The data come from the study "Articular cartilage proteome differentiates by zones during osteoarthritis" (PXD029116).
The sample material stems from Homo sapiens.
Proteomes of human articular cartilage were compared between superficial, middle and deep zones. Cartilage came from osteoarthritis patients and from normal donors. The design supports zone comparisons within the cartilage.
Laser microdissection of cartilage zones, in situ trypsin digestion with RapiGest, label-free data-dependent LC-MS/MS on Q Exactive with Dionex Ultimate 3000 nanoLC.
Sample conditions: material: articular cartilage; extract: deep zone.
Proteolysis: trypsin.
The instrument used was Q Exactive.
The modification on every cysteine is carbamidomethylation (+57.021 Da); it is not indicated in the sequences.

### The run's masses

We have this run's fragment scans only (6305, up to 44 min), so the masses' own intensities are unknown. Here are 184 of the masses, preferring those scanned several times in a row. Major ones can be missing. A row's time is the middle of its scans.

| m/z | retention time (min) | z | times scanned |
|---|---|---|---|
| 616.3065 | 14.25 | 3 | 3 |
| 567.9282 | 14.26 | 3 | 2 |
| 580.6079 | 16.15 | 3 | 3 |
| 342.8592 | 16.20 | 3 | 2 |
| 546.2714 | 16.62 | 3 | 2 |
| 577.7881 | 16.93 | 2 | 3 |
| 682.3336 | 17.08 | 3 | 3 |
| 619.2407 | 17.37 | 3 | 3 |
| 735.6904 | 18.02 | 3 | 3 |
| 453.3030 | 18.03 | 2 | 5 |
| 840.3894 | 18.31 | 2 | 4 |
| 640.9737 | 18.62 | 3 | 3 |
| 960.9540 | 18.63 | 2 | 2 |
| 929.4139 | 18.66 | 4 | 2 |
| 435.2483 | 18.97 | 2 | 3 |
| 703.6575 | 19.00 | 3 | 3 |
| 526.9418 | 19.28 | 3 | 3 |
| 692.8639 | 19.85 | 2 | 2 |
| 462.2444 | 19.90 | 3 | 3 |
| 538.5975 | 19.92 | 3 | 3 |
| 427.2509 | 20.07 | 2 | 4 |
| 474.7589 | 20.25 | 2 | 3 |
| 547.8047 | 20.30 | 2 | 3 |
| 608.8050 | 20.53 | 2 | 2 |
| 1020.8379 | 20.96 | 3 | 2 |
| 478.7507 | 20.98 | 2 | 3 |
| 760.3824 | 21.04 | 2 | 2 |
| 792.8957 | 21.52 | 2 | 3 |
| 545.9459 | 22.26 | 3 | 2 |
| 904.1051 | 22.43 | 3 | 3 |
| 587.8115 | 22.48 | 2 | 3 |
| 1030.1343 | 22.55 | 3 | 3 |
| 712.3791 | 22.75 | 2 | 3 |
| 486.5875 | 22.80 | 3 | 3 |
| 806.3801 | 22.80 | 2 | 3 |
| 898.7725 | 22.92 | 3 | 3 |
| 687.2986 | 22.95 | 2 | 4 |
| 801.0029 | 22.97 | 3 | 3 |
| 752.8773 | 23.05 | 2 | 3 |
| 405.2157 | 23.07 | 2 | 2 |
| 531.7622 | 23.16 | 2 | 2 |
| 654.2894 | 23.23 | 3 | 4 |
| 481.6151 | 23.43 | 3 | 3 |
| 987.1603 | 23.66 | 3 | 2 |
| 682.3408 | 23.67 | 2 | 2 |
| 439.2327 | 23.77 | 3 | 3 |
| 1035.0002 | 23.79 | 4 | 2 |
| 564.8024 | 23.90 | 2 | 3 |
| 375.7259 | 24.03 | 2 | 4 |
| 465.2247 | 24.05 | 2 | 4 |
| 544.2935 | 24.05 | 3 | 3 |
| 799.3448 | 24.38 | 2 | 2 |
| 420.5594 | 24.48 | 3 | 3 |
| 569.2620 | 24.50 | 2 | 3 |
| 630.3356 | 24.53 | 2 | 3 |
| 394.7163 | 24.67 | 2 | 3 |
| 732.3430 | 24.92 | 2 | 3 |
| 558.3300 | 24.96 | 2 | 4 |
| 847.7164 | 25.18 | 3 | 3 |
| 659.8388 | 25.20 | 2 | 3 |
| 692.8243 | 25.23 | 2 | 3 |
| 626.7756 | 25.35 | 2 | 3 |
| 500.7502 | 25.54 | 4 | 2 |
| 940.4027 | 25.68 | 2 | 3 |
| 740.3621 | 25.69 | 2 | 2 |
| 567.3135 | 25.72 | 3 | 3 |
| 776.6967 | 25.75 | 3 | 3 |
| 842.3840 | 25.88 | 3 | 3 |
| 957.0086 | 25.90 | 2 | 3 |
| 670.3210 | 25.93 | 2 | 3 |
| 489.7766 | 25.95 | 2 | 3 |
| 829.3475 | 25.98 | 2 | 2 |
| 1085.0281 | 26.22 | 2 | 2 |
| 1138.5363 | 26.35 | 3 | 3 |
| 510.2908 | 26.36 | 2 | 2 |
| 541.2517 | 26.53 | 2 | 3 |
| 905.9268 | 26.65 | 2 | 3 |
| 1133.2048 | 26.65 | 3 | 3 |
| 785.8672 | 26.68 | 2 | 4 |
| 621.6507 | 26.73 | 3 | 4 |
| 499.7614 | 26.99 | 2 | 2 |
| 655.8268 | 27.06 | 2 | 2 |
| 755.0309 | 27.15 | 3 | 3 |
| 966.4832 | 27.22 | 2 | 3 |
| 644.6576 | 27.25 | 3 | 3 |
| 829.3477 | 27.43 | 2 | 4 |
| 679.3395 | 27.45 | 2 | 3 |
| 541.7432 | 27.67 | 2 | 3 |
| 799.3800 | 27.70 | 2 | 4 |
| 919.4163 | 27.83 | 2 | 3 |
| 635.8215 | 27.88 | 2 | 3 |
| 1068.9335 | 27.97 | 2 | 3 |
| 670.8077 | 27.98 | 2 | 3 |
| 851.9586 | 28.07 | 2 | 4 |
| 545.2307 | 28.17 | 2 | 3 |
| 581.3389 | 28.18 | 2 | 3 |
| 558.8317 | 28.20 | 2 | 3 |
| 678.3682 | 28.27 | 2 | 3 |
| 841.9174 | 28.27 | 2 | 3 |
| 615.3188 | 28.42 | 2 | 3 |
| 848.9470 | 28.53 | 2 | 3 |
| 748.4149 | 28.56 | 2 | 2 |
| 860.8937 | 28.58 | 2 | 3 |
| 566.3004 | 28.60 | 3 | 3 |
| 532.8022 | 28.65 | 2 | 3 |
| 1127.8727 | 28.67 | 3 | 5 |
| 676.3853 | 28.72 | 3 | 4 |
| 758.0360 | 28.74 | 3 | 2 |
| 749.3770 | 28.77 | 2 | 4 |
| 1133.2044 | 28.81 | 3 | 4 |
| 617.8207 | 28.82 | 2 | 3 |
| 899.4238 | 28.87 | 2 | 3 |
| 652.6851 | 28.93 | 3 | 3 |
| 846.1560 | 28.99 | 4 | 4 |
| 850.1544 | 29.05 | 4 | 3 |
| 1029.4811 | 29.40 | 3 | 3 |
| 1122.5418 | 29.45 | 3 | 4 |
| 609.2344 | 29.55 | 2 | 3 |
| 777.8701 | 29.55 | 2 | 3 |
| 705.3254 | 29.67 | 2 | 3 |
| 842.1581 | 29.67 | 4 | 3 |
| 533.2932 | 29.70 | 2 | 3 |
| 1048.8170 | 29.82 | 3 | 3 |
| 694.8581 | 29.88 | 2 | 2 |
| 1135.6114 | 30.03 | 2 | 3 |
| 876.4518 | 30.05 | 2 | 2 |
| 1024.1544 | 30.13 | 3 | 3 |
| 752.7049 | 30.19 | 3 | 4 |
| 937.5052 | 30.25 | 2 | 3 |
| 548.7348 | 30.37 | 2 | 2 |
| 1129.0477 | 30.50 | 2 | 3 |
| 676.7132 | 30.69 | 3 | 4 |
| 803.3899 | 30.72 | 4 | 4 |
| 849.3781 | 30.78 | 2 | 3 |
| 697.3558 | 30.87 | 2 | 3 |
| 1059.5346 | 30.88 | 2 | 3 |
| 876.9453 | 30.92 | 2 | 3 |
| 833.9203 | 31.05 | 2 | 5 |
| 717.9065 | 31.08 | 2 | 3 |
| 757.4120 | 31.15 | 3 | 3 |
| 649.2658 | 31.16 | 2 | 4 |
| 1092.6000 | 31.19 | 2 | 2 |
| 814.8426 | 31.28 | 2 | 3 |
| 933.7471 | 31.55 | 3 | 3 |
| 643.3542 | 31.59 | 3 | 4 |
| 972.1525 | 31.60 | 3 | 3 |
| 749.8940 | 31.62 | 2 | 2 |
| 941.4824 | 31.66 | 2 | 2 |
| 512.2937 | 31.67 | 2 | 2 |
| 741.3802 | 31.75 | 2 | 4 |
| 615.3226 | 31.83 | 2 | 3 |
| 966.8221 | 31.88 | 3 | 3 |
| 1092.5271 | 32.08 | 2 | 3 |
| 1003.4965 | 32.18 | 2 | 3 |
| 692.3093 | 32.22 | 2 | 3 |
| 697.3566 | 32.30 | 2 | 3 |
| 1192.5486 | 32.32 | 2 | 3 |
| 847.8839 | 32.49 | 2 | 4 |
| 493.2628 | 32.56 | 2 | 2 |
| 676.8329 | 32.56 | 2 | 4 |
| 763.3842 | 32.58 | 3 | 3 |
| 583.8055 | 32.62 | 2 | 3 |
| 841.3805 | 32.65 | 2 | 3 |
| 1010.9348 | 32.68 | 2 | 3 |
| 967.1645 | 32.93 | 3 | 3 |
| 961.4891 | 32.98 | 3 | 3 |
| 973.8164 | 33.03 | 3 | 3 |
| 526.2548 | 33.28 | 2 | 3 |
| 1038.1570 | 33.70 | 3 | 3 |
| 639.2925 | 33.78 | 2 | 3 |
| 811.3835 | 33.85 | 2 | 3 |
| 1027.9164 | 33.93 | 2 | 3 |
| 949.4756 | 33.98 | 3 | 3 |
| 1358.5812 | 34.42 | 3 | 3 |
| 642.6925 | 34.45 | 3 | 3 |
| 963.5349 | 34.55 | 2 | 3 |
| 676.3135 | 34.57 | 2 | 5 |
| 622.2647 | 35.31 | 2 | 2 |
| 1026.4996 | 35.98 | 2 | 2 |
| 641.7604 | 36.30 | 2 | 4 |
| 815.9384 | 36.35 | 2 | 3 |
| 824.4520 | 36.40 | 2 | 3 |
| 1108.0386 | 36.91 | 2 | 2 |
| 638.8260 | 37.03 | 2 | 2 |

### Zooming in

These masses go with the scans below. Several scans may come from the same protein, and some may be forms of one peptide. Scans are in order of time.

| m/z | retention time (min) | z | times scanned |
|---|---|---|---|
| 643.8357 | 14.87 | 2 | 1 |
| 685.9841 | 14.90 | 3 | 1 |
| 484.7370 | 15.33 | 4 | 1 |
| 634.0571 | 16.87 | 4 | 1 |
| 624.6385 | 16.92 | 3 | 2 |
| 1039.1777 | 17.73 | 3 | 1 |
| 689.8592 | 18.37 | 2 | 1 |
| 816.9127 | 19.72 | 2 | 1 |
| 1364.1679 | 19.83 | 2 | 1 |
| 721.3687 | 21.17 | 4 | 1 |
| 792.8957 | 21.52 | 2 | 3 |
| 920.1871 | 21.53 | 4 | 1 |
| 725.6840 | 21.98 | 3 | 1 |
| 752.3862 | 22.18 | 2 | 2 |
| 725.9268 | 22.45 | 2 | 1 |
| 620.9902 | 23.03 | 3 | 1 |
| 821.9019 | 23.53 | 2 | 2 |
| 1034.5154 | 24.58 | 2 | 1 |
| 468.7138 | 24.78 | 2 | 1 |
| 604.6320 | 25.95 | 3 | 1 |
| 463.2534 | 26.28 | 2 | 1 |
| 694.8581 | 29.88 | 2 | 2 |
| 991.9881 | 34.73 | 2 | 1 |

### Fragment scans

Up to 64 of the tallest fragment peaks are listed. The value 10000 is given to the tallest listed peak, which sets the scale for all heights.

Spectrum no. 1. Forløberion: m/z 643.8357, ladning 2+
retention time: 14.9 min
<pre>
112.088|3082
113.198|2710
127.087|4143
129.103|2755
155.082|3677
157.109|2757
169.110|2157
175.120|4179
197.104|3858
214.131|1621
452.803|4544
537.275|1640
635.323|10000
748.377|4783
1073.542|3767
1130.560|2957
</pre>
Potential peptides:
1. RGPP(+15.99)GPP(+15.99)GPP(+15.99)GPR - speculative
Protein: Collagen alpha-1(IX) chain (COL9A1, P20849) (or a close relative), if the peptide is right
Fragment annotation:
- 112.088: immonium R-NH3
- 127.087: int(GP-CO)
- 155.082: int(GP)
- 157.109: y1-H2O+
- 175.120: y1+
- 197.104: b2-NH3+
- 214.131: b2+
- 537.275: y11++
- 635.323: p-NH3++
- 748.377: b8+
- 1073.542: y11+
- 1130.560: y12+

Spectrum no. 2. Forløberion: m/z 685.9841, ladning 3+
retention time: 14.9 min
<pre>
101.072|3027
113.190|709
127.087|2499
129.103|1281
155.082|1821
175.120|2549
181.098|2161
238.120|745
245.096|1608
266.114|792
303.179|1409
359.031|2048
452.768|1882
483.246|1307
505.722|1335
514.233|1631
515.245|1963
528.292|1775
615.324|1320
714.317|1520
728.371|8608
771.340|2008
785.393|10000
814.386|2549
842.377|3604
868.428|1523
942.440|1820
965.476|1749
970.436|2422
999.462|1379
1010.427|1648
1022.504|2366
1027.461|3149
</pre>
Potential peptides:
1. QGDRGEAGAQGPM(+15.99)GP(+15.99)SGPAGAR - tentative
2. QGDRGEAGAQGP(+15.99)MGP(+15.99)SGPAGAR - speculative
The fragments leave the site open.
Protein: Collagen alpha-1(II) chain (COL2A1, P02458), if the peptide is right
Fragment annotation, taking the likeliest candidate:
- 101.072: a1+
- 127.087: int(GP-CO)
- 155.082: int(GP)
- 175.120: y1+
- 245.096: int(PM(+15.99))
- 303.179: y3+
- 483.246: y11-CH4SO++
- 505.722: b11-NH3++
- 514.233: b5+
- 515.245: y11++
- 528.292: y6+
- 615.324: y7+
- 714.317: b7+
- 728.371: y8+
- 771.340: b8+
- 785.393: y9+
- 814.386: a9+
- 842.377: b9+
- 868.428: y10-CH4SO+
- 942.440: a10+
- 970.436: b10+
- 999.462: a11+
- 1010.427: b11-NH3+
- 1022.504: y12-CH4SO+
- 1027.461: b11+

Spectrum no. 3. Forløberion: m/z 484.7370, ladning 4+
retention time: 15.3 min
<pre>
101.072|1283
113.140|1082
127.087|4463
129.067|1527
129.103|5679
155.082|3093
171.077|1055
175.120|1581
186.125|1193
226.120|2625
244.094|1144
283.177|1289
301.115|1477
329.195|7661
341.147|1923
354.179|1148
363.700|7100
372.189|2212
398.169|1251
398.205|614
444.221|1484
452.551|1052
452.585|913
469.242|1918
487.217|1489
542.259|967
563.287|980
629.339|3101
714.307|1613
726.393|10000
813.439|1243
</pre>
Potential peptides: unassigned

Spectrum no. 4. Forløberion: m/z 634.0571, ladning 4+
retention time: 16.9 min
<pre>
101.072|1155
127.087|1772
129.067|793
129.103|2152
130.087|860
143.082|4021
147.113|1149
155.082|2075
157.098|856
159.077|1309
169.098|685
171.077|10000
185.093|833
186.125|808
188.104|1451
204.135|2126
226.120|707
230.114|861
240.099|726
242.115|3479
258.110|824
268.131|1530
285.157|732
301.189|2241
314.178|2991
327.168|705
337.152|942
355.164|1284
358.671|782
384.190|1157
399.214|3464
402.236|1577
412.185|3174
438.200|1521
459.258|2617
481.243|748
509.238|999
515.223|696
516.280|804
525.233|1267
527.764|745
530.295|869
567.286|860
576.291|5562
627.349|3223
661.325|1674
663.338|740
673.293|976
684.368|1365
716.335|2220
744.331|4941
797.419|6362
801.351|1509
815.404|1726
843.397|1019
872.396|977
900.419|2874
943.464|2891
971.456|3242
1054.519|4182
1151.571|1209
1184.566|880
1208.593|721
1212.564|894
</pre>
Potential peptides:
1. GDRGETGAVGAP(+15.99)GAP(+15.99)GPP(+15.99)GSP(+15.99)GPAGPTGK - fair
Protein: Collagen alpha-1(II) chain (COL2A1, P02458), if the peptide is right
Fragment annotation:
- 101.072: int(GA-CO)
- 127.087: int(GP-CO)
- 129.067: int(GA)
- 129.103: y1-H2O+
- 130.087: y1-NH3+
- 143.082: int(P(+15.99)G-CO)
- 147.113: y1+
- 155.082: int(GP)
- 157.098: int(VG)
- 159.077: int(TG)
- 169.098: int(PA)
- 171.077: int(P(+15.99)G)
- 185.093: int(AP(+15.99))
- 186.125: y2-H2O+
- 204.135: y2+
- 226.120: int(GPA)
- 230.114: int(TGA)
- 240.099: int(P(+15.99)GS-H2O)
- 242.115: int(GAP(+15.99))
- 258.110: int(P(+15.99)GS)
- 268.131: int(P(+15.99)GP)
- 285.157: int(GAVG)
- 314.178: y7++
- 327.168: int(AGPT)
- 337.152: b7++
- 355.164: int(P(+15.99)GAP(+15.99))
- 399.214: y9++
- 402.236: y4+
- 412.185: int(P(+15.99)GAP(+15.99)G)
- 438.200: int(P(+15.99)GPP(+15.99)G)
- 459.258: y5+
- 481.243: int(PAGPTG)
- 509.238: int(P(+15.99)GAP(+15.99)GP)
- 515.223: b5+
- 525.233: int(P(+15.99)GPP(+15.99)GS)
- 527.764: y12++
- 530.295: y6+
- 567.286: y13-H2O++
- 576.291: y13++
- 627.349: y7+
- 661.325: y15++
- 673.293: b7+
- 684.368: y8+
- 716.335: a8+
- 744.331: b8+
- 797.419: y9+
- 815.404: a9+
- 843.397: b9+
- 900.419: b10+
- 943.464: a11+
- 971.456: b11+
- 1054.519: y12+
- 1151.571: y13+
- 1184.566: a14+
- 1208.593: y14+
- 1212.564: b14+

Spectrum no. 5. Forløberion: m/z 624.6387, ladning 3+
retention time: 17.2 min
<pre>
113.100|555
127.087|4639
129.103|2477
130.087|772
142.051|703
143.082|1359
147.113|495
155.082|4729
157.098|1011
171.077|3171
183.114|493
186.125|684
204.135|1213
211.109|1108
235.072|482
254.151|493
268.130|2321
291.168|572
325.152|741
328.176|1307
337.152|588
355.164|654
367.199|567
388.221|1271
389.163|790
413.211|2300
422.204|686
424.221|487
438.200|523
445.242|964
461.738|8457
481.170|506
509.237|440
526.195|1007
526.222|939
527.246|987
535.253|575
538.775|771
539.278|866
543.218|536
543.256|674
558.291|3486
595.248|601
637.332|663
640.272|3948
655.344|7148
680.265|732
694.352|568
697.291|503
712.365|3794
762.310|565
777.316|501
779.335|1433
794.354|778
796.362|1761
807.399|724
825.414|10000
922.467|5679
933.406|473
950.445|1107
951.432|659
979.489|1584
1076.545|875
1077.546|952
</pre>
Potential peptides:
1. VGPP(+15.99)GSNGNPGPP(+15.99)GPP(+15.99)GPSGK - fair
Protein: Collagen alpha-1(II) chain (COL2A1, P02458), if the peptide is right
Fragment annotation:
- 127.087: int(GP-CO)
- 129.103: a2+
- 130.087: y1-NH3+
- 143.082: int(P(+15.99)G-CO)
- 147.113: y1+
- 155.082: int(GP)
- 157.098: b2+
- 171.077: int(P(+15.99)G)
- 183.114: int(PP(+15.99)-CO)
- 186.125: y2-H2O+
- 204.135: y2+
- 211.109: int(PP(+15.99))
- 254.151: b3+
- 268.130: int(GPP(+15.99))
- 291.168: y3+
- 325.152: int(GPP(+15.99)G)
- 328.176: y7++
- 355.164: int(PP(+15.99)GS)
- 367.199: b4+
- 388.221: y4+
- 413.211: y9++
- 422.204: int(PGPP(+15.99)G)
- 424.221: b5+
- 438.200: int(P(+15.99)GPP(+15.99)G)
- 445.242: y5+
- 461.738: y10++
- 509.237: int(PP(+15.99)GPSG)
- 535.253: int(PP(+15.99)GPP(+15.99)G)
- 538.775: y12++
- 539.278: y12++ M+1
- 543.218: int(P(+15.99)GSNGN)
- 558.291: y6+
- 637.332: y7-H2O+
- 655.344: y7+
- 694.352: y8-H2O+
- 712.365: y8+
- 779.335: b9-NH3+
- 796.362: b9+
- 807.399: y9-H2O+
- 825.414: y9+
- 922.467: y10+
- 933.406: b11-NH3+
- 950.445: b11+
- 979.489: y11+
- 1076.545: y12+
- 1077.546: y12+ M+1

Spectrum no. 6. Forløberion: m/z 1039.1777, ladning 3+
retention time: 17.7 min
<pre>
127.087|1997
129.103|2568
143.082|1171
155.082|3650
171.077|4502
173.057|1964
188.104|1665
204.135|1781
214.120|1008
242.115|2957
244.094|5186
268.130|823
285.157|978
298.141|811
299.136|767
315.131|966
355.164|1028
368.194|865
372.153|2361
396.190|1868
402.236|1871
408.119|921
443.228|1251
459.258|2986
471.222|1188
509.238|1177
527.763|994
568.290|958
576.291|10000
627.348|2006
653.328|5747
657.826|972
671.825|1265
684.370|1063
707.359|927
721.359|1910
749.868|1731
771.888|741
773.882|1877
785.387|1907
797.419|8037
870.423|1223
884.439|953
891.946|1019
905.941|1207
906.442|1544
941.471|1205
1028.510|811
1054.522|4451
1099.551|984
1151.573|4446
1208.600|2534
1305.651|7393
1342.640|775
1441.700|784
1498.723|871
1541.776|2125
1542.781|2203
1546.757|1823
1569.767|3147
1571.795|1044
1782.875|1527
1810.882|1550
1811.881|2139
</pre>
Potential peptides:
1. DGAAGVKGDRGETGAVGAP(+15.99)GAPGPP(+15.99)GSP(+15.99)GPAGPTGK - fair
Protein: Collagen alpha-1(II) chain (COL2A1, P02458), if the peptide is right
Fragment annotation:
- 127.087: int(PG-CO)
- 129.103: y1-H2O+
- 143.082: int(AA)
- 155.082: int(PG)
- 171.077: int(P(+15.99)G)
- 173.057: b2+
- 204.135: y2+
- 242.115: int(GAP(+15.99))
- 244.094: b3+
- 268.130: int(GPP(+15.99))
- 285.157: int(GAVG)
- 299.136: int(GAP(+15.99)G)
- 315.131: b4+
- 355.164: int(PP(+15.99)GS)
- 372.153: b5+
- 396.190: int(P(+15.99)GAPG)
- 402.236: y4+
- 443.228: a6+
- 459.258: y5+
- 471.222: b6+
- 509.238: int(PGPP(+15.99)GS)
- 527.763: y12++
- 576.291: y13++
- 627.348: y7+
- 653.328: y15++
- 671.825: b15++
- 684.370: y8+
- 721.359: b16++
- 749.868: b17++
- 773.882: y18++
- 785.387: b18++
- 797.419: y9+
- 870.423: b20++
- 905.941: b21++
- 906.442: b21++ M+1
- 941.471: y11+
- 1054.522: y12+
- 1151.573: y13+
- 1208.600: y14+
- 1305.651: y15+
- 1342.640: b15+
- 1441.700: b16+
- 1498.723: b17+
- 1541.776: a18+
- 1542.781: a18+ M+1
- 1546.757: y18+
- 1569.767: b18+
- 1782.875: a21+
- 1810.882: b21+
- 1811.881: b21+ M+1

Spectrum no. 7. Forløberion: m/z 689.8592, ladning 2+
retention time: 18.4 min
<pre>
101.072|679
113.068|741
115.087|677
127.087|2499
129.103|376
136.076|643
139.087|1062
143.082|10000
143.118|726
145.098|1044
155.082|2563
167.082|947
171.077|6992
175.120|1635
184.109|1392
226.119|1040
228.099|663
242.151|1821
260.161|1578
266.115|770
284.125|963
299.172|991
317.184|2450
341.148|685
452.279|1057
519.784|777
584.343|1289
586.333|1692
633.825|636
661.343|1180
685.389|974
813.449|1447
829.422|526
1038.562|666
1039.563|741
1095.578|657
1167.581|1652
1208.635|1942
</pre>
Potential peptides:
1. GP(+15.99)P(+15.99)GPQGATGPLGP(+15.99)K - fair
Protein: Collagen alpha-1(II) chain (COL2A1, P02458), if the peptide is right
Fragment annotation:
- 101.072: immonium Q
- 127.087: int(GP-CO)
- 129.103: y1-H2O+
- 143.082: a2+
- 155.082: int(GP)
- 171.077: b2+
- 226.119: int(PQ)
- 242.151: y2-H2O+
- 260.161: y2+
- 266.115: b3-H2O+
- 284.125: b3+
- 299.172: y3-H2O+
- 317.184: y3+
- 341.148: b4+
- 519.784: y11++
- 584.343: y6+
- 661.343: y14++
- 685.389: y7+
- 813.449: y9+
- 1038.562: y11+
- 1039.563: y11+ M+1
- 1095.578: y12+
- 1208.635: y13+

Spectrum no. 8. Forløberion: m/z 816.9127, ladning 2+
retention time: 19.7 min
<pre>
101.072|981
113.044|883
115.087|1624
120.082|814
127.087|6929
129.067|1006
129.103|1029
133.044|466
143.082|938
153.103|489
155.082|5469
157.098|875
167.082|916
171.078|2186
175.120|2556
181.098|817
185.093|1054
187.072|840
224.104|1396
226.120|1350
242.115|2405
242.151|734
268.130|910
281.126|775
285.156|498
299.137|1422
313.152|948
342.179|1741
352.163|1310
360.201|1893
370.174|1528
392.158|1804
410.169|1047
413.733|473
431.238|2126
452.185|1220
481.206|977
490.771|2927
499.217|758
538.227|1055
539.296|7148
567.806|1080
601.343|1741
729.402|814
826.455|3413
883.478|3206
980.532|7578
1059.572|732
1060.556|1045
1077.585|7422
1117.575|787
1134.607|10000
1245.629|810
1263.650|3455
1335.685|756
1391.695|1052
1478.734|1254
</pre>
Potential peptides:
1. GPSGAEGPPGPQGLAGQR - firm
Protein: Collagen alpha-1(II) chain (COL2A1, P02458)
Fragment annotation:
- 101.072: immonium Q
- 127.087: a2+
- 129.067: int(GA)
- 155.082: b2+
- 157.098: int(PS-CO)
- 167.082: int(PS-H2O)
- 175.120: y1+
- 185.093: int(PS)
- 187.072: int(EG)
- 224.104: b3-H2O+
- 226.120: int(PQ)
- 242.115: b3+
- 242.151: int(GLA)
- 281.126: b4-H2O+
- 299.137: b4+
- 313.152: int(PSGA)
- 342.179: a5+
- 352.163: b5-H2O+
- 360.201: y3+
- 370.174: b5+
- 431.238: y4+
- 481.206: b6-H2O+
- 490.771: y10++
- 499.217: b6+
- 538.227: b7-H2O+
- 539.296: y11++
- 567.806: y12++
- 601.343: y6+
- 729.402: y7+
- 826.455: y8+
- 883.478: y9+
- 980.532: y10+
- 1060.556: y11-NH3+
- 1077.585: y11+
- 1117.575: y12-NH3+
- 1134.607: y12+
- 1245.629: y13-H2O+
- 1263.650: y13+
- 1478.734: y16+

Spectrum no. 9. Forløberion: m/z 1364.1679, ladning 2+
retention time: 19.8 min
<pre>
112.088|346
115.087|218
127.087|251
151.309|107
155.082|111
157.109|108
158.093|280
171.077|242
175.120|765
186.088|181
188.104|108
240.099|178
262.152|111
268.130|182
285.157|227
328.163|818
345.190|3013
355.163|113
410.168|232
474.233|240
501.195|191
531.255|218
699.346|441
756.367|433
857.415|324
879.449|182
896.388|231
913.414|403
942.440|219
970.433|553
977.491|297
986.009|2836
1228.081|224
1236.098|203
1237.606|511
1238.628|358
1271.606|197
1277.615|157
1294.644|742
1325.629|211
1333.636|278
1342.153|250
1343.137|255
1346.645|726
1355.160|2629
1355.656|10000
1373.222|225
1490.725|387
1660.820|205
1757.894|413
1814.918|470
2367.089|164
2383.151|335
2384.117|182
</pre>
Potential peptides:
1. QGAP(+15.99)GASGDRGPP(+15.99)GPVGPP(+15.99)GLTGPAGEP(+15.99)GR - fair
Protein: Collagen alpha-1(II) chain (COL2A1, P02458), if the peptide is right
Fragment annotation:
- 112.088: immonium R-NH3
- 127.087: int(GP-CO)
- 155.082: int(GP)
- 157.109: y1-H2O+
- 158.093: a2+
- 171.077: int(P(+15.99)G)
- 175.120: y1+
- 186.088: b2+
- 240.099: b3-NH3+
- 268.130: int(GPP(+15.99))
- 328.163: y3-NH3+
- 345.190: y3+
- 355.163: int(PAGE)
- 410.168: b5-NH3+
- 474.233: y4+
- 501.195: int(P(+15.99)GASGD)
- 531.255: y5+
- 699.346: y7+
- 756.367: y8+
- 857.415: y9+
- 879.449: y19++
- 896.388: b10-NH3+
- 913.414: b10+
- 942.440: a11+
- 970.433: b11+
- 986.009: y21++
- 1236.098: y27++
- 1277.615: y14-NH3+
- 1294.644: y14+
- 1355.160: p-H2O++
- 1355.656: p-NH3++
- 1660.820: y18+
- 1757.894: y19+
- 1814.918: y20+
- 2383.151: b27+

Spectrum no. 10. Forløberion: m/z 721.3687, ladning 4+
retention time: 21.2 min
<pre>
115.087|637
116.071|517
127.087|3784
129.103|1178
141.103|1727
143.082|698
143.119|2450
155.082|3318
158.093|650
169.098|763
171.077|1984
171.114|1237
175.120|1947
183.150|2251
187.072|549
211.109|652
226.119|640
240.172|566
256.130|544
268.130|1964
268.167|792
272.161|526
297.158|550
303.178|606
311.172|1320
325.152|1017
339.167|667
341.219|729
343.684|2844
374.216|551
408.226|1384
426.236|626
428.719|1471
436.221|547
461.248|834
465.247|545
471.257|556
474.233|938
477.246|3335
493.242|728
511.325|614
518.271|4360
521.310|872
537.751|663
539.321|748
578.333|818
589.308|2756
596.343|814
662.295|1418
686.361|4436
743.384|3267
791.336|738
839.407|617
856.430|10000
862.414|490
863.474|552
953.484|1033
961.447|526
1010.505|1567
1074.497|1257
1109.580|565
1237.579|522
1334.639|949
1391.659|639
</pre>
Potential peptides:
1. GLTGPIGPP(+15.99)GPAGANGEKGEVGPP(+15.99)GPAGSAGAR - fair
Protein: Collagen alpha-1(II) chain (COL2A1, P02458), if the peptide is right
Fragment annotation:
- 127.087: int(GP-CO)
- 141.103: int(PA-CO)
- 143.082: int(P(+15.99)G-CO)
- 143.119: a2+
- 155.082: int(GP)
- 158.093: y1-NH3+
- 169.098: int(PA)
- 171.077: int(P(+15.99)G)
- 171.114: b2+
- 175.120: y1+
- 187.072: int(GE)
- 211.109: int(PP(+15.99))
- 226.119: int(GPA)
- 256.130: int(TGP)
- 268.130: int(GPP(+15.99))
- 268.167: int(GPI)
- 272.161: b3+
- 297.158: int(PAGA)
- 303.178: y3+
- 311.172: b4-H2O+
- 325.152: int(GPP(+15.99)G)
- 339.167: int(P(+15.99)GPA)
- 343.684: y8++
- 374.216: y4+
- 408.226: b5-H2O+
- 426.236: b5+
- 428.719: y10++
- 436.221: int(PP(+15.99)GPA)
- 461.248: y5+
- 477.246: y11++
- 493.242: int(PP(+15.99)GPAG)
- 511.325: a6+
- 518.271: y6+
- 521.310: b6-H2O+
- 539.321: b6+
- 578.333: b7-H2O+
- 589.308: y7+
- 596.343: b7+
- 686.361: y8+
- 743.384: y9+
- 839.407: y10-NH3+
- 856.430: y10+
- 863.474: b10+
- 953.484: y11+
- 1010.505: y12+
- 1109.580: y13+

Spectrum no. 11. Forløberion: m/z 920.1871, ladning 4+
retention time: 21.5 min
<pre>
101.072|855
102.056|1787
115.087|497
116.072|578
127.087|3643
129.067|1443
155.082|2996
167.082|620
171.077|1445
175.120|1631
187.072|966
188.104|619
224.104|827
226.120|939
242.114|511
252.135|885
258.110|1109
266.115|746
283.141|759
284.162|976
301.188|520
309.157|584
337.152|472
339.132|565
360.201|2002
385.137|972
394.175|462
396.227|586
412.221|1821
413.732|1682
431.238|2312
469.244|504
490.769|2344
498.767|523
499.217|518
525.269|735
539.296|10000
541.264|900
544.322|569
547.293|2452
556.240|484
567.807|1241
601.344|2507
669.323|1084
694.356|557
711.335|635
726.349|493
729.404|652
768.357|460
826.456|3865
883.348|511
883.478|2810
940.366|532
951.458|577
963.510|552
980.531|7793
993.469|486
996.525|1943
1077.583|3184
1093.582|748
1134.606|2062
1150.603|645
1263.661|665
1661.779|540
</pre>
Potential peptides:
1. AGEP(+15.99)GLQGPAGPP(+15.99)GEKGEPGDDGPSGAEGPPGPQGLAGQR - speculative
2. AGEP(+15.99)GLQGPAGPPGEKGEP(+15.99)GDDGPSGAEGPPGPQGLAGQR - speculative
The fragments leave the site open.
Protein: Collagen alpha-1(II) chain (COL2A1, P02458), if the peptide is right
Fragment annotation, taking the likeliest candidate:
- 101.072: a2+
- 102.056: immonium E
- 127.087: int(GP-CO)
- 129.067: b2+
- 155.082: int(GP)
- 171.077: int(P(+15.99)G)
- 175.120: y1+
- 187.072: int(GE)
- 224.104: int(GPS-H2O)
- 226.120: int(PQ)
- 242.114: int(GPS)
- 252.135: int(GPP)
- 258.110: b3+
- 283.141: int(QGP)
- 284.162: int(P(+15.99)GL)
- 309.157: int(GPPG)
- 360.201: y3+
- 385.137: int(PGDD)
- 396.227: int(LQGP)
- 412.221: int(P(+15.99)GLQ)
- 413.732: y8++
- 431.238: y4+
- 469.244: int(P(+15.99)GLQG)
- 490.769: y10++
- 499.217: int(PSGAEG)
- 525.269: int(PP(+15.99)GEK)
- 539.296: y11++
- 541.264: b6+
- 544.322: y5+
- 567.807: y12++
- 601.344: y6+
- 669.323: b7+
- 726.349: b8+
- 729.404: y7+
- 826.456: y8+
- 883.478: y9+
- 951.458: b11+
- 963.510: y10-NH3+
- 980.531: y10+
- 1077.583: y11+
- 1134.606: y12+
- 1661.779: b18+

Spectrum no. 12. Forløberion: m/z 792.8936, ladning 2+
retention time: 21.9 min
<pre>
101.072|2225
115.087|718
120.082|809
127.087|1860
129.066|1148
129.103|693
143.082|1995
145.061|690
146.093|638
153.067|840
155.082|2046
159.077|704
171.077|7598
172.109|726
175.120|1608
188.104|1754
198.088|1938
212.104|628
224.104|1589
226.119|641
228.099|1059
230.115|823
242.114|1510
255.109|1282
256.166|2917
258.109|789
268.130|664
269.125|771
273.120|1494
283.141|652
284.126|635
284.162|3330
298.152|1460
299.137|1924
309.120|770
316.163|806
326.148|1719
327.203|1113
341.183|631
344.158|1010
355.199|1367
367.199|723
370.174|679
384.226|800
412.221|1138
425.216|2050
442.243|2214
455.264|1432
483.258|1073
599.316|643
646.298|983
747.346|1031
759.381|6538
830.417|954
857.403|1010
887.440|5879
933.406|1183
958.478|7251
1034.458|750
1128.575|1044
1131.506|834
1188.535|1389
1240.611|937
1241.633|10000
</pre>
Potential peptides:
1. GSAGAP(+15.99)GIAGAP(+15.99)GFP(+15.99)GPR - fair
Protein: Collagen alpha-1(II) chain (COL2A1, P02458), if the peptide is right
Fragment annotation:
- 101.072: int(AG-CO)
- 120.082: immonium F
- 127.087: int(GP-CO)
- 129.066: int(AG)
- 143.082: int(P(+15.99)G-CO)
- 145.061: b2+
- 155.082: int(GP)
- 159.077: int(SA)
- 171.077: int(P(+15.99)G)
- 175.120: y1+
- 188.104: a3+
- 198.088: b3-H2O+
- 242.114: int(GAP(+15.99))
- 255.109: b4-H2O+
- 268.130: int(P(+15.99)GP)
- 273.120: b4+
- 284.162: int(P(+15.99)GI)
- 299.137: int(GAP(+15.99)G)
- 316.163: a5+
- 326.148: b5-H2O+
- 344.158: b5+
- 355.199: int(AP(+15.99)GI)
- 412.221: int(P(+15.99)GIAG)
- 425.216: y4-NH3+
- 442.243: y4+
- 483.258: int(P(+15.99)GIAGA)
- 759.381: y7+
- 830.417: y8+
- 887.440: y9+
- 958.478: y10+
- 1128.575: y12+
- 1241.633: y13+

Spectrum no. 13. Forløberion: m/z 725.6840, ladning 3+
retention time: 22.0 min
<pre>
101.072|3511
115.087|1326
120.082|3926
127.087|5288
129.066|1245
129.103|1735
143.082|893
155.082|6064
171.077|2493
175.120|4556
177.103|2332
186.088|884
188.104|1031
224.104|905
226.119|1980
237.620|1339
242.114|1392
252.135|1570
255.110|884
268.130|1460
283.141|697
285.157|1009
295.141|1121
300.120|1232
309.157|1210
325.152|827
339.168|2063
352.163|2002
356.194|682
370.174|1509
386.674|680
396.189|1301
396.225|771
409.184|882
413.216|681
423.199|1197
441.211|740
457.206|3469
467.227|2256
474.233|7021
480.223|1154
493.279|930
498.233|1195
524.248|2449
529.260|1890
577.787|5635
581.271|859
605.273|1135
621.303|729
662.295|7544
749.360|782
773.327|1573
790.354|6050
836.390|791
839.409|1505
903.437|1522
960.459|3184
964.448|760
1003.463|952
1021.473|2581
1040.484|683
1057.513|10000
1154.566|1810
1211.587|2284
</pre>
Potential peptides:
1. GASGPAGPP(+15.99)GAQGPPGLQGMP(+15.99)GER - tentative
Protein: Collagen alpha-1(II) chain (COL2A1, P02458), if the peptide is right
Fragment annotation:
- 101.072: a2+
- 127.087: int(GP-CO)
- 129.066: b2+
- 143.082: int(P(+15.99)G-CO)
- 155.082: int(GP)
- 171.077: int(P(+15.99)G)
- 175.120: y1+
- 186.088: int(QG)
- 188.104: a3+
- 224.104: int(SGP-H2O)
- 226.119: int(GPA)
- 237.620: y4++
- 242.114: int(SGP)
- 252.135: int(GPP)
- 255.110: b4-H2O+
- 268.130: int(GPP(+15.99))
- 283.141: int(QGP)
- 300.120: int(P(+15.99)GE)
- 309.157: int(GPPG)
- 325.152: int(GPP(+15.99)G)
- 339.168: int(AGPP(+15.99))
- 352.163: b5-H2O+
- 356.194: int(GLQG)
- 370.174: b5+
- 386.674: y7-H2O++
- 396.225: int(PGLQ)
- 413.216: a6+
- 423.199: b6-H2O+
- 441.211: b6+
- 457.206: y4-NH3+
- 467.227: int(PP(+15.99)GAQ)
- 474.233: y4+
- 480.223: b7-H2O+
- 493.279: int(PPGLQ)
- 498.233: b7+
- 524.248: int(PP(+15.99)GAQG)
- 529.260: y10++
- 577.787: y11++
- 605.273: y5+
- 662.295: y6+
- 773.327: y7-NH3+
- 790.354: y7+
- 836.390: b11+
- 839.409: y17++
- 903.437: y8+
- 960.459: y9+
- 964.448: b12+
- 1003.463: b13-H2O+
- 1021.473: b13+
- 1040.484: y10-NH3+
- 1057.513: y10+
- 1154.566: y11+
- 1211.587: y12+

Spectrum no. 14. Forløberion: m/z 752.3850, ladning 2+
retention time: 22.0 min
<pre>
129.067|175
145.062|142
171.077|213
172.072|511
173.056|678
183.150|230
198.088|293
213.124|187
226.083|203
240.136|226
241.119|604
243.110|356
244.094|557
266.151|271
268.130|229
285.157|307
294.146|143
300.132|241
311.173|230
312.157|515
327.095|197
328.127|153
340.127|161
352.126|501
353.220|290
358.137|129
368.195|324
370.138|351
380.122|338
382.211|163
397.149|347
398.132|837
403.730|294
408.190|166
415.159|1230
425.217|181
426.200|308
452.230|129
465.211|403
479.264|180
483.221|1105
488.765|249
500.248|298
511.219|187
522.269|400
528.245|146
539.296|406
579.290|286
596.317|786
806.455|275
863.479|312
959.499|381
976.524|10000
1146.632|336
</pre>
Potential peptides:
1. DGANGIP(+15.99)GPIGPP(+15.99)GPR - fair
Protein: Collagen alpha-1(II) chain (COL2A1, P02458), if the peptide is right
Fragment annotation:
- 129.067: int(GA)
- 145.062: a2+
- 171.077: int(P(+15.99)G)
- 172.072: int(NG)
- 173.056: b2+
- 226.083: b3-H2O+
- 243.110: int(GAN)
- 244.094: b3+
- 268.130: int(P(+15.99)GP)
- 285.157: int(NGI)
- 300.132: int(GANG)
- 340.127: b4-H2O+
- 358.137: b4+
- 397.149: b5-H2O+
- 398.132: b5-NH3+
- 403.730: y8++
- 415.159: b5+
- 425.217: y4-NH3+
- 488.765: y10++
- 500.248: a6+
- 511.219: b6-NH3+
- 522.269: y5-NH3+
- 528.245: b6+
- 539.296: y5+
- 579.290: y6-NH3+
- 596.317: y6+
- 806.455: y8+
- 863.479: y9+
- 959.499: y10-NH3+
- 976.524: y10+
- 1146.632: y12+

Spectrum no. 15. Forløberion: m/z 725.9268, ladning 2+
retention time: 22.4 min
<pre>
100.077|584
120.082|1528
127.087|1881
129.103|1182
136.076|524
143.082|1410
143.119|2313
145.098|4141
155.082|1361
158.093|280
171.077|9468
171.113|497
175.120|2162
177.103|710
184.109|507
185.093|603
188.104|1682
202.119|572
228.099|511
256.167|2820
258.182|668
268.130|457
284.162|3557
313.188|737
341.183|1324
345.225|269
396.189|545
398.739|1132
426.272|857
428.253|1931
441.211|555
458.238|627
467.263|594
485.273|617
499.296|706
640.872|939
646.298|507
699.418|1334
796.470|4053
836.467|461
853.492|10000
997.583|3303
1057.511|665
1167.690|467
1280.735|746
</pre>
Potential peptides: unidentified

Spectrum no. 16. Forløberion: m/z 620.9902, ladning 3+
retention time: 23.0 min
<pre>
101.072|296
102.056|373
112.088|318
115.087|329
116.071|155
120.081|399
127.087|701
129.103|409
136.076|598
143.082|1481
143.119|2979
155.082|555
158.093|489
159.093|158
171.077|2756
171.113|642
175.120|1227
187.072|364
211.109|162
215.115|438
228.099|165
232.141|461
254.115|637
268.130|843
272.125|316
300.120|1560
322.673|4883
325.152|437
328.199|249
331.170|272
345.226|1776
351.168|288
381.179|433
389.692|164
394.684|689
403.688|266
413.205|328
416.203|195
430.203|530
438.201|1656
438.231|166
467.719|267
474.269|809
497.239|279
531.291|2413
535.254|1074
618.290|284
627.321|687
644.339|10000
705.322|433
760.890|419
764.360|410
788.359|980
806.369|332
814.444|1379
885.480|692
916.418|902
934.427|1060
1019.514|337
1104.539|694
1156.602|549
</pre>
Potential peptides:
1. GIP(+15.99)GPP(+15.99)GPP(+15.99)GTAGLP(+15.99)GELGR - fair
Protein: Collagen alpha-1(IX) chain (COL9A1, P20849), if the peptide is right
Fragment annotation:
- 102.056: immonium E
- 112.088: immonium R-NH3
- 127.087: int(GP-CO)
- 143.082: int(P(+15.99)G-CO)
- 143.119: a2+
- 155.082: int(GP)
- 158.093: y1-NH3+
- 171.077: int(P(+15.99)G)
- 171.113: b2+
- 175.120: y1+
- 187.072: int(GE)
- 211.109: int(PP(+15.99))
- 215.115: y2-NH3+
- 232.141: y2+
- 254.115: int(P(+15.99)GT-H2O)
- 268.130: int(P(+15.99)GP)
- 272.125: int(P(+15.99)GT)
- 300.120: int(P(+15.99)GE)
- 322.673: y6++
- 325.152: int(GPP(+15.99)G)
- 328.199: y3-NH3+
- 345.226: y3+
- 381.179: int(P(+15.99)GPP(+15.99))
- 413.205: int(LP(+15.99)GE)
- 438.201: int(P(+15.99)GPP(+15.99)G)
- 474.269: y4+
- 497.239: int(PP(+15.99)GTAG)
- 531.291: y5+
- 535.254: int(P(+15.99)GPP(+15.99)GP)
- 644.339: y6+
- 760.890: y16++
- 814.444: y8+
- 885.480: y9+
- 1104.539: b13+
- 1156.602: y12+

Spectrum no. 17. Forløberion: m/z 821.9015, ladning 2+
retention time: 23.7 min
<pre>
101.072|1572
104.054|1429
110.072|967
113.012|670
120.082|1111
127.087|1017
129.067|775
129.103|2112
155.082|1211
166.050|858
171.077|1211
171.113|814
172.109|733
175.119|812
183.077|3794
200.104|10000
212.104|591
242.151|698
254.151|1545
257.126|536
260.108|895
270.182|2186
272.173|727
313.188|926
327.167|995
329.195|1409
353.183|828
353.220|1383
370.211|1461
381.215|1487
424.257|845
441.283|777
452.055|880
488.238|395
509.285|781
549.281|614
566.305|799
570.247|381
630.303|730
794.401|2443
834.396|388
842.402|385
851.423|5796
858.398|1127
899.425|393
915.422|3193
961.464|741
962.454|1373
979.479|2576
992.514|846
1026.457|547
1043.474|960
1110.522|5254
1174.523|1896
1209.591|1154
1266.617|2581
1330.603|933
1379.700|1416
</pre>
Potential peptides:
1. AQLGVMQGPMGPM(+15.99)GPR - tentative
2. AQLGVMQGPMGP(+15.99)MGPR - tentative
The fragments leave the site open.
Protein: Collagen alpha-1(II) chain (COL2A1, P02458)
Fragment annotation, taking the likeliest candidate:
- 101.072: immonium Q
- 104.054: immonium M
- 172.109: a2+
- 175.119: y1+
- 183.077: b2-NH3+
- 200.104: b2+
- 270.182: int(LGV)
- 272.173: y2+
- 313.188: b3+
- 329.195: y3+
- 353.183: b4-NH3+
- 370.211: b4+
- 509.285: y5-CH4SO+
- 566.305: y6-CH4SO+
- 630.303: y6+
- 794.401: y8-CH4SO+
- 851.423: y9-CH4SO+
- 858.398: y8+
- 915.422: y9+
- 979.479: y10-CH4SO+
- 1026.457: y10-NH3+
- 1043.474: y10+
- 1110.522: y11-CH4SO+
- 1174.523: y11+
- 1209.591: y12-CH4SO+
- 1266.617: y13-CH4SO+
- 1330.603: y13+
- 1379.700: y14-CH4SO+

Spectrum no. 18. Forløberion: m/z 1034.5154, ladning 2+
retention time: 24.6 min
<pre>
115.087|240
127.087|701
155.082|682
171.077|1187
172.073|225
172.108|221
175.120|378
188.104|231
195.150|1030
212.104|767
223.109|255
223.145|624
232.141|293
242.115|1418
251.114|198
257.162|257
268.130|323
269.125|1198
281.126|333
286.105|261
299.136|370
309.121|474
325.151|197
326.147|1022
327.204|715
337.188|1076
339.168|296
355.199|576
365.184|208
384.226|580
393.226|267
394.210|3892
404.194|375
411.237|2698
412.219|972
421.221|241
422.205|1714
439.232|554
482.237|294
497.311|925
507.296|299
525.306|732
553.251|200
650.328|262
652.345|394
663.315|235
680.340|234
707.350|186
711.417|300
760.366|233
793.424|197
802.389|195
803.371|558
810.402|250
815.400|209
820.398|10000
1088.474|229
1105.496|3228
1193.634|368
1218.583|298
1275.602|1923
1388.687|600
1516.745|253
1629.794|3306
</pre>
Potential peptides:
1. GPNGLP(+15.99)GAIGLP(+15.99)GDP(+15.99)GPASYGR - fair
Protein: Collagen alpha-1(IX) chain (COL9A1, P20849), if the peptide is right
Fragment annotation:
- 127.087: a2+
- 155.082: b2+
- 171.077: int(P(+15.99)G)
- 172.073: int(NG)
- 175.120: y1+
- 212.104: int(PN)
- 232.141: y2+
- 242.115: int(P(+15.99)GA)
- 251.114: b3-H2O+
- 268.130: int(P(+15.99)GP)
- 269.125: b3+
- 286.105: int(P(+15.99)GD)
- 309.121: b4-NH3+
- 326.147: b4+
- 339.168: int(P(+15.99)GPA)
- 355.199: int(LP(+15.99)GA)
- 411.237: a5+
- 412.219: int(P(+15.99)GAIG)
- 421.221: b5-H2O+
- 422.205: b5-NH3+
- 439.232: b5+
- 482.237: y4+
- 525.306: int(P(+15.99)GAIGL)
- 553.251: y11++
- 650.328: y6+
- 652.345: a8+
- 663.315: b8-NH3+
- 680.340: b8+
- 707.350: y7+
- 793.424: b9+
- 802.389: y8-H2O+
- 803.371: y8-NH3+
- 815.400: y17++
- 820.398: y8+
- 1088.474: y11-NH3+
- 1105.496: y11+
- 1218.583: y12+
- 1275.602: y13+
- 1388.687: y14+
- 1516.745: y16+
- 1629.794: y17+

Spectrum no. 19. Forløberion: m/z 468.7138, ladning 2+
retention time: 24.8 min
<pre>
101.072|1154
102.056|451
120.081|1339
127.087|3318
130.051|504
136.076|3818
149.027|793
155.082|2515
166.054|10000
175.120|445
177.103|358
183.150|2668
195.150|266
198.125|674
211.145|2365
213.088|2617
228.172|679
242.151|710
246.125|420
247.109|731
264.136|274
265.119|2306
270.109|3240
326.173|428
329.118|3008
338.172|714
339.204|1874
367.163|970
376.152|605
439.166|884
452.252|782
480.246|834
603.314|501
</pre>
Potential peptides:
1. GPDPLQYM(+15.99) - firm
Protein: Collagen alpha-1(II) chain (COL2A1, P02458)
Fragment annotation:
- 101.072: immonium Q
- 102.056: y1-CH4SO+
- 127.087: a2+
- 136.076: immonium Y
- 155.082: b2+
- 166.054: y1+
- 183.150: int(PL-CO)
- 211.145: int(PL)
- 213.088: int(PD)
- 242.151: int(LQ)
- 265.119: y2-CH4SO+
- 270.109: b3+
- 326.173: int(DPL)
- 329.118: y2+
- 339.204: int(PLQ)
- 367.163: b4+
- 439.166: y3-H2O+
- 452.252: a5+
- 480.246: b5+
- 603.314: y5-CH4SO+

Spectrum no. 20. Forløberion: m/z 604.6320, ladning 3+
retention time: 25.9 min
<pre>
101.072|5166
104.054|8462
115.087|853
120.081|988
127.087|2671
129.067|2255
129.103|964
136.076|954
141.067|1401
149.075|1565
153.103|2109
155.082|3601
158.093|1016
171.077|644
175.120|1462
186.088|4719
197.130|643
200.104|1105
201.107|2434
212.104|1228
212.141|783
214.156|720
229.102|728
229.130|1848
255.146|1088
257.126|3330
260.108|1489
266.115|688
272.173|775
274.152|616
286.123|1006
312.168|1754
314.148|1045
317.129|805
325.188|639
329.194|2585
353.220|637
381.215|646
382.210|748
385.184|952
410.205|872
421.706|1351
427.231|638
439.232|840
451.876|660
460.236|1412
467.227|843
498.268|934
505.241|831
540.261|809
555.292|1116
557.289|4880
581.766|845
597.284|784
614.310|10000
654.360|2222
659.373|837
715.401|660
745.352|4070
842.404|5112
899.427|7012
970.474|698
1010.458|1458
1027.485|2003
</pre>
Potential peptides:
1. AGGAQLGVMQGPMGPMGPR - firm
Protein: Collagen alpha-1(II) chain (COL2A1, P02458)
Fragment annotation:
- 101.072: a2+
- 104.054: immonium M
- 127.087: int(GP-CO)
- 129.067: b2+
- 155.082: int(GP)
- 158.093: a3+
- 175.120: y1+
- 186.088: b3+
- 200.104: int(AQ)
- 201.107: int(PM-CO)
- 229.102: int(PM)
- 229.130: a4+
- 255.146: y2-NH3+
- 257.126: b4+
- 260.108: int(MQ)
- 272.173: y2+
- 286.123: int(GPM)
- 312.168: y3-NH3+
- 314.148: int(GGAQ)
- 317.129: int(MQG)
- 329.194: y3+
- 385.184: b5+
- 421.706: y8++
- 460.236: y4+
- 498.268: b6+
- 540.261: y5-NH3+
- 555.292: b7+
- 557.289: y5+
- 597.284: y6-NH3+
- 614.310: y6+
- 654.360: b8+
- 745.352: y7+
- 842.404: y8+
- 899.427: y9+
- 970.474: b11+
- 1010.458: y10-NH3+
- 1027.485: y10+

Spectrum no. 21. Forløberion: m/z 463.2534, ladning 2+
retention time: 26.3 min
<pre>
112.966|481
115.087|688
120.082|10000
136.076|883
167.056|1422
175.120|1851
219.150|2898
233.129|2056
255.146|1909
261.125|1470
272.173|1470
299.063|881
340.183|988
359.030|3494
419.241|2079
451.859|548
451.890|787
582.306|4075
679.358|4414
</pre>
Potential peptides:
1. VFPYFPR - firm
Protein: Hyaluronan and proteoglycan link protein 1 (HAPLN1, P10915)
Fragment annotation:
- 120.082: immonium F
- 136.076: immonium Y
- 175.120: y1+
- 219.150: a2+
- 233.129: int(PY-CO)
- 255.146: y2-NH3+
- 261.125: int(PY)
- 272.173: y2+
- 340.183: y5++
- 419.241: y3+
- 582.306: y4+
- 679.358: y5+

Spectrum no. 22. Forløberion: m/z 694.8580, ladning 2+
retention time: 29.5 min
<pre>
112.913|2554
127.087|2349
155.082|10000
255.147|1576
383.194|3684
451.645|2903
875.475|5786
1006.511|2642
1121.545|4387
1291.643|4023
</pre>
Potential peptides:
1. PGIDMSAFAGLGPR - good
Protein: Collagen alpha-1(II) chain (COL2A1, P02458)
Fragment annotation:
- 127.087: a2+
- 155.082: b2+
- 255.147: y2-NH3+
- 383.194: b4+
- 875.475: y9+
- 1006.511: y10+
- 1121.545: y11+
- 1291.643: y13+

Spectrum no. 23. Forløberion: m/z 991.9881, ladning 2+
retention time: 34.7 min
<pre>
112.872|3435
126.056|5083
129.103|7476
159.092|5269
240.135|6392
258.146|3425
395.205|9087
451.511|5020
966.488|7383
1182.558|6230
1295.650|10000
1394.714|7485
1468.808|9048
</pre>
Potential peptides:
1. DSDASLVITDLTLEDYGR - good
Protein: Hyaluronan and proteoglycan link protein 1 (HAPLN1, P10915)
Fragment annotation:
- 395.205: y3+
- 966.488: y8+
- 1182.558: y10+
- 1295.650: y11+
- 1394.714: y12+

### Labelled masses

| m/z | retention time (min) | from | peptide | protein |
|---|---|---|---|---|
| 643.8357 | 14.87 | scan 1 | RGPP(+15.99)GPP(+15.99)GPP(+15.99)GPR (only a guess) | COL9A1 (or a close relative), if the peptide is right |
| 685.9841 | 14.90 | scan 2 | QGDRGEAGAQGPM(+15.99)GP(+15.99)SGPAGAR (only a guess) | COL2A1, if the peptide is right |
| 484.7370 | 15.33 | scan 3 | no label | - |
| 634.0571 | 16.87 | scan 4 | GDRGETGAVGAP(+15.99)GAP(+15.99)GPP(+15.99)GSP(+15.99)GPAGPTGK (uncertain) | COL2A1, if the peptide is right |
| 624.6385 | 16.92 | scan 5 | VGPP(+15.99)GSNGNPGPP(+15.99)GPP(+15.99)GPSGK (uncertain) | COL2A1, if the peptide is right |
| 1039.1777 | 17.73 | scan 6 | DGAAGVKGDRGETGAVGAP(+15.99)GAPGPP(+15.99)GSP(+15.99)GPAGPTGK (uncertain) | COL2A1, if the peptide is right |
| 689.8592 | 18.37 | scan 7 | GP(+15.99)P(+15.99)GPQGATGPLGP(+15.99)K (uncertain) | COL2A1, if the peptide is right |
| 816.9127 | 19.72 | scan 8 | GPSGAEGPPGPQGLAGQR | COL2A1 |
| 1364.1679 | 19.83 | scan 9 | QGAP(+15.99)GASGDRGPP(+15.99)GPVGPP(+15.99)GLTGPAGEP(+15.99)GR (uncertain) | COL2A1, if the peptide is right |
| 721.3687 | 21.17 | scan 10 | GLTGPIGPP(+15.99)GPAGANGEKGEVGPP(+15.99)GPAGSAGAR (uncertain) | COL2A1, if the peptide is right |
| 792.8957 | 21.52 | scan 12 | GSAGAP(+15.99)GIAGAP(+15.99)GFP(+15.99)GPR (uncertain) | COL2A1, if the peptide is right |
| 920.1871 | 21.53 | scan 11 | AGEP(+15.99)GLQGPAGPP(+15.99)GEKGEPGDDGPSGAEGPPGPQGLAGQR (only a guess) | COL2A1, if the peptide is right |
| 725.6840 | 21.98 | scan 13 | GASGPAGPP(+15.99)GAQGPPGLQGMP(+15.99)GER (uncertain) | COL2A1, if the peptide is right |
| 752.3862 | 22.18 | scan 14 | DGANGIP(+15.99)GPIGPP(+15.99)GPR (uncertain) | COL2A1, if the peptide is right |
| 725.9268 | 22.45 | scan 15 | no label | - |
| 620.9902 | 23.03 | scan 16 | GIP(+15.99)GPP(+15.99)GPP(+15.99)GTAGLP(+15.99)GELGR (uncertain) | COL9A1, if the peptide is right |
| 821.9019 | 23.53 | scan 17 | AQLGVMQGPMGPM(+15.99)GPR (site uncertain) | COL2A1 |
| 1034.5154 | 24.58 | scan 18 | GPNGLP(+15.99)GAIGLP(+15.99)GDP(+15.99)GPASYGR (uncertain) | COL9A1, if the peptide is right |
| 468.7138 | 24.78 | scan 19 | GPDPLQYM(+15.99) | COL2A1 |
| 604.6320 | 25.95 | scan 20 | AGGAQLGVMQGPMGPMGPR | COL2A1 |
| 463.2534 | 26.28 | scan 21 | VFPYFPR | HAPLN1 |
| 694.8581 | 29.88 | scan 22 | PGIDMSAFAGLGPR | COL2A1 |
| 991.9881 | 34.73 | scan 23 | DSDASLVITDLTLEDYGR | HAPLN1 |

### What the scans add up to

- Scans 8, 17, 19, 20 and 22: 5 peptides of Collagen alpha-1(II) chain (COL2A1, P02458). These scans cover residues 191-209, 963-980, 1216-1229 and 1232-1239 of its 1487 residues. Scans 2, 4, 5, 6, 7, 9, 10, 11, 12, 13 and 14 may belong here too.
- Scans 21 and 23: 2 peptides of Hyaluronan and proteoglycan link protein 1 (HAPLN1, P10915). These scans cover residues 119-136 and 160-166 of its 354 residues.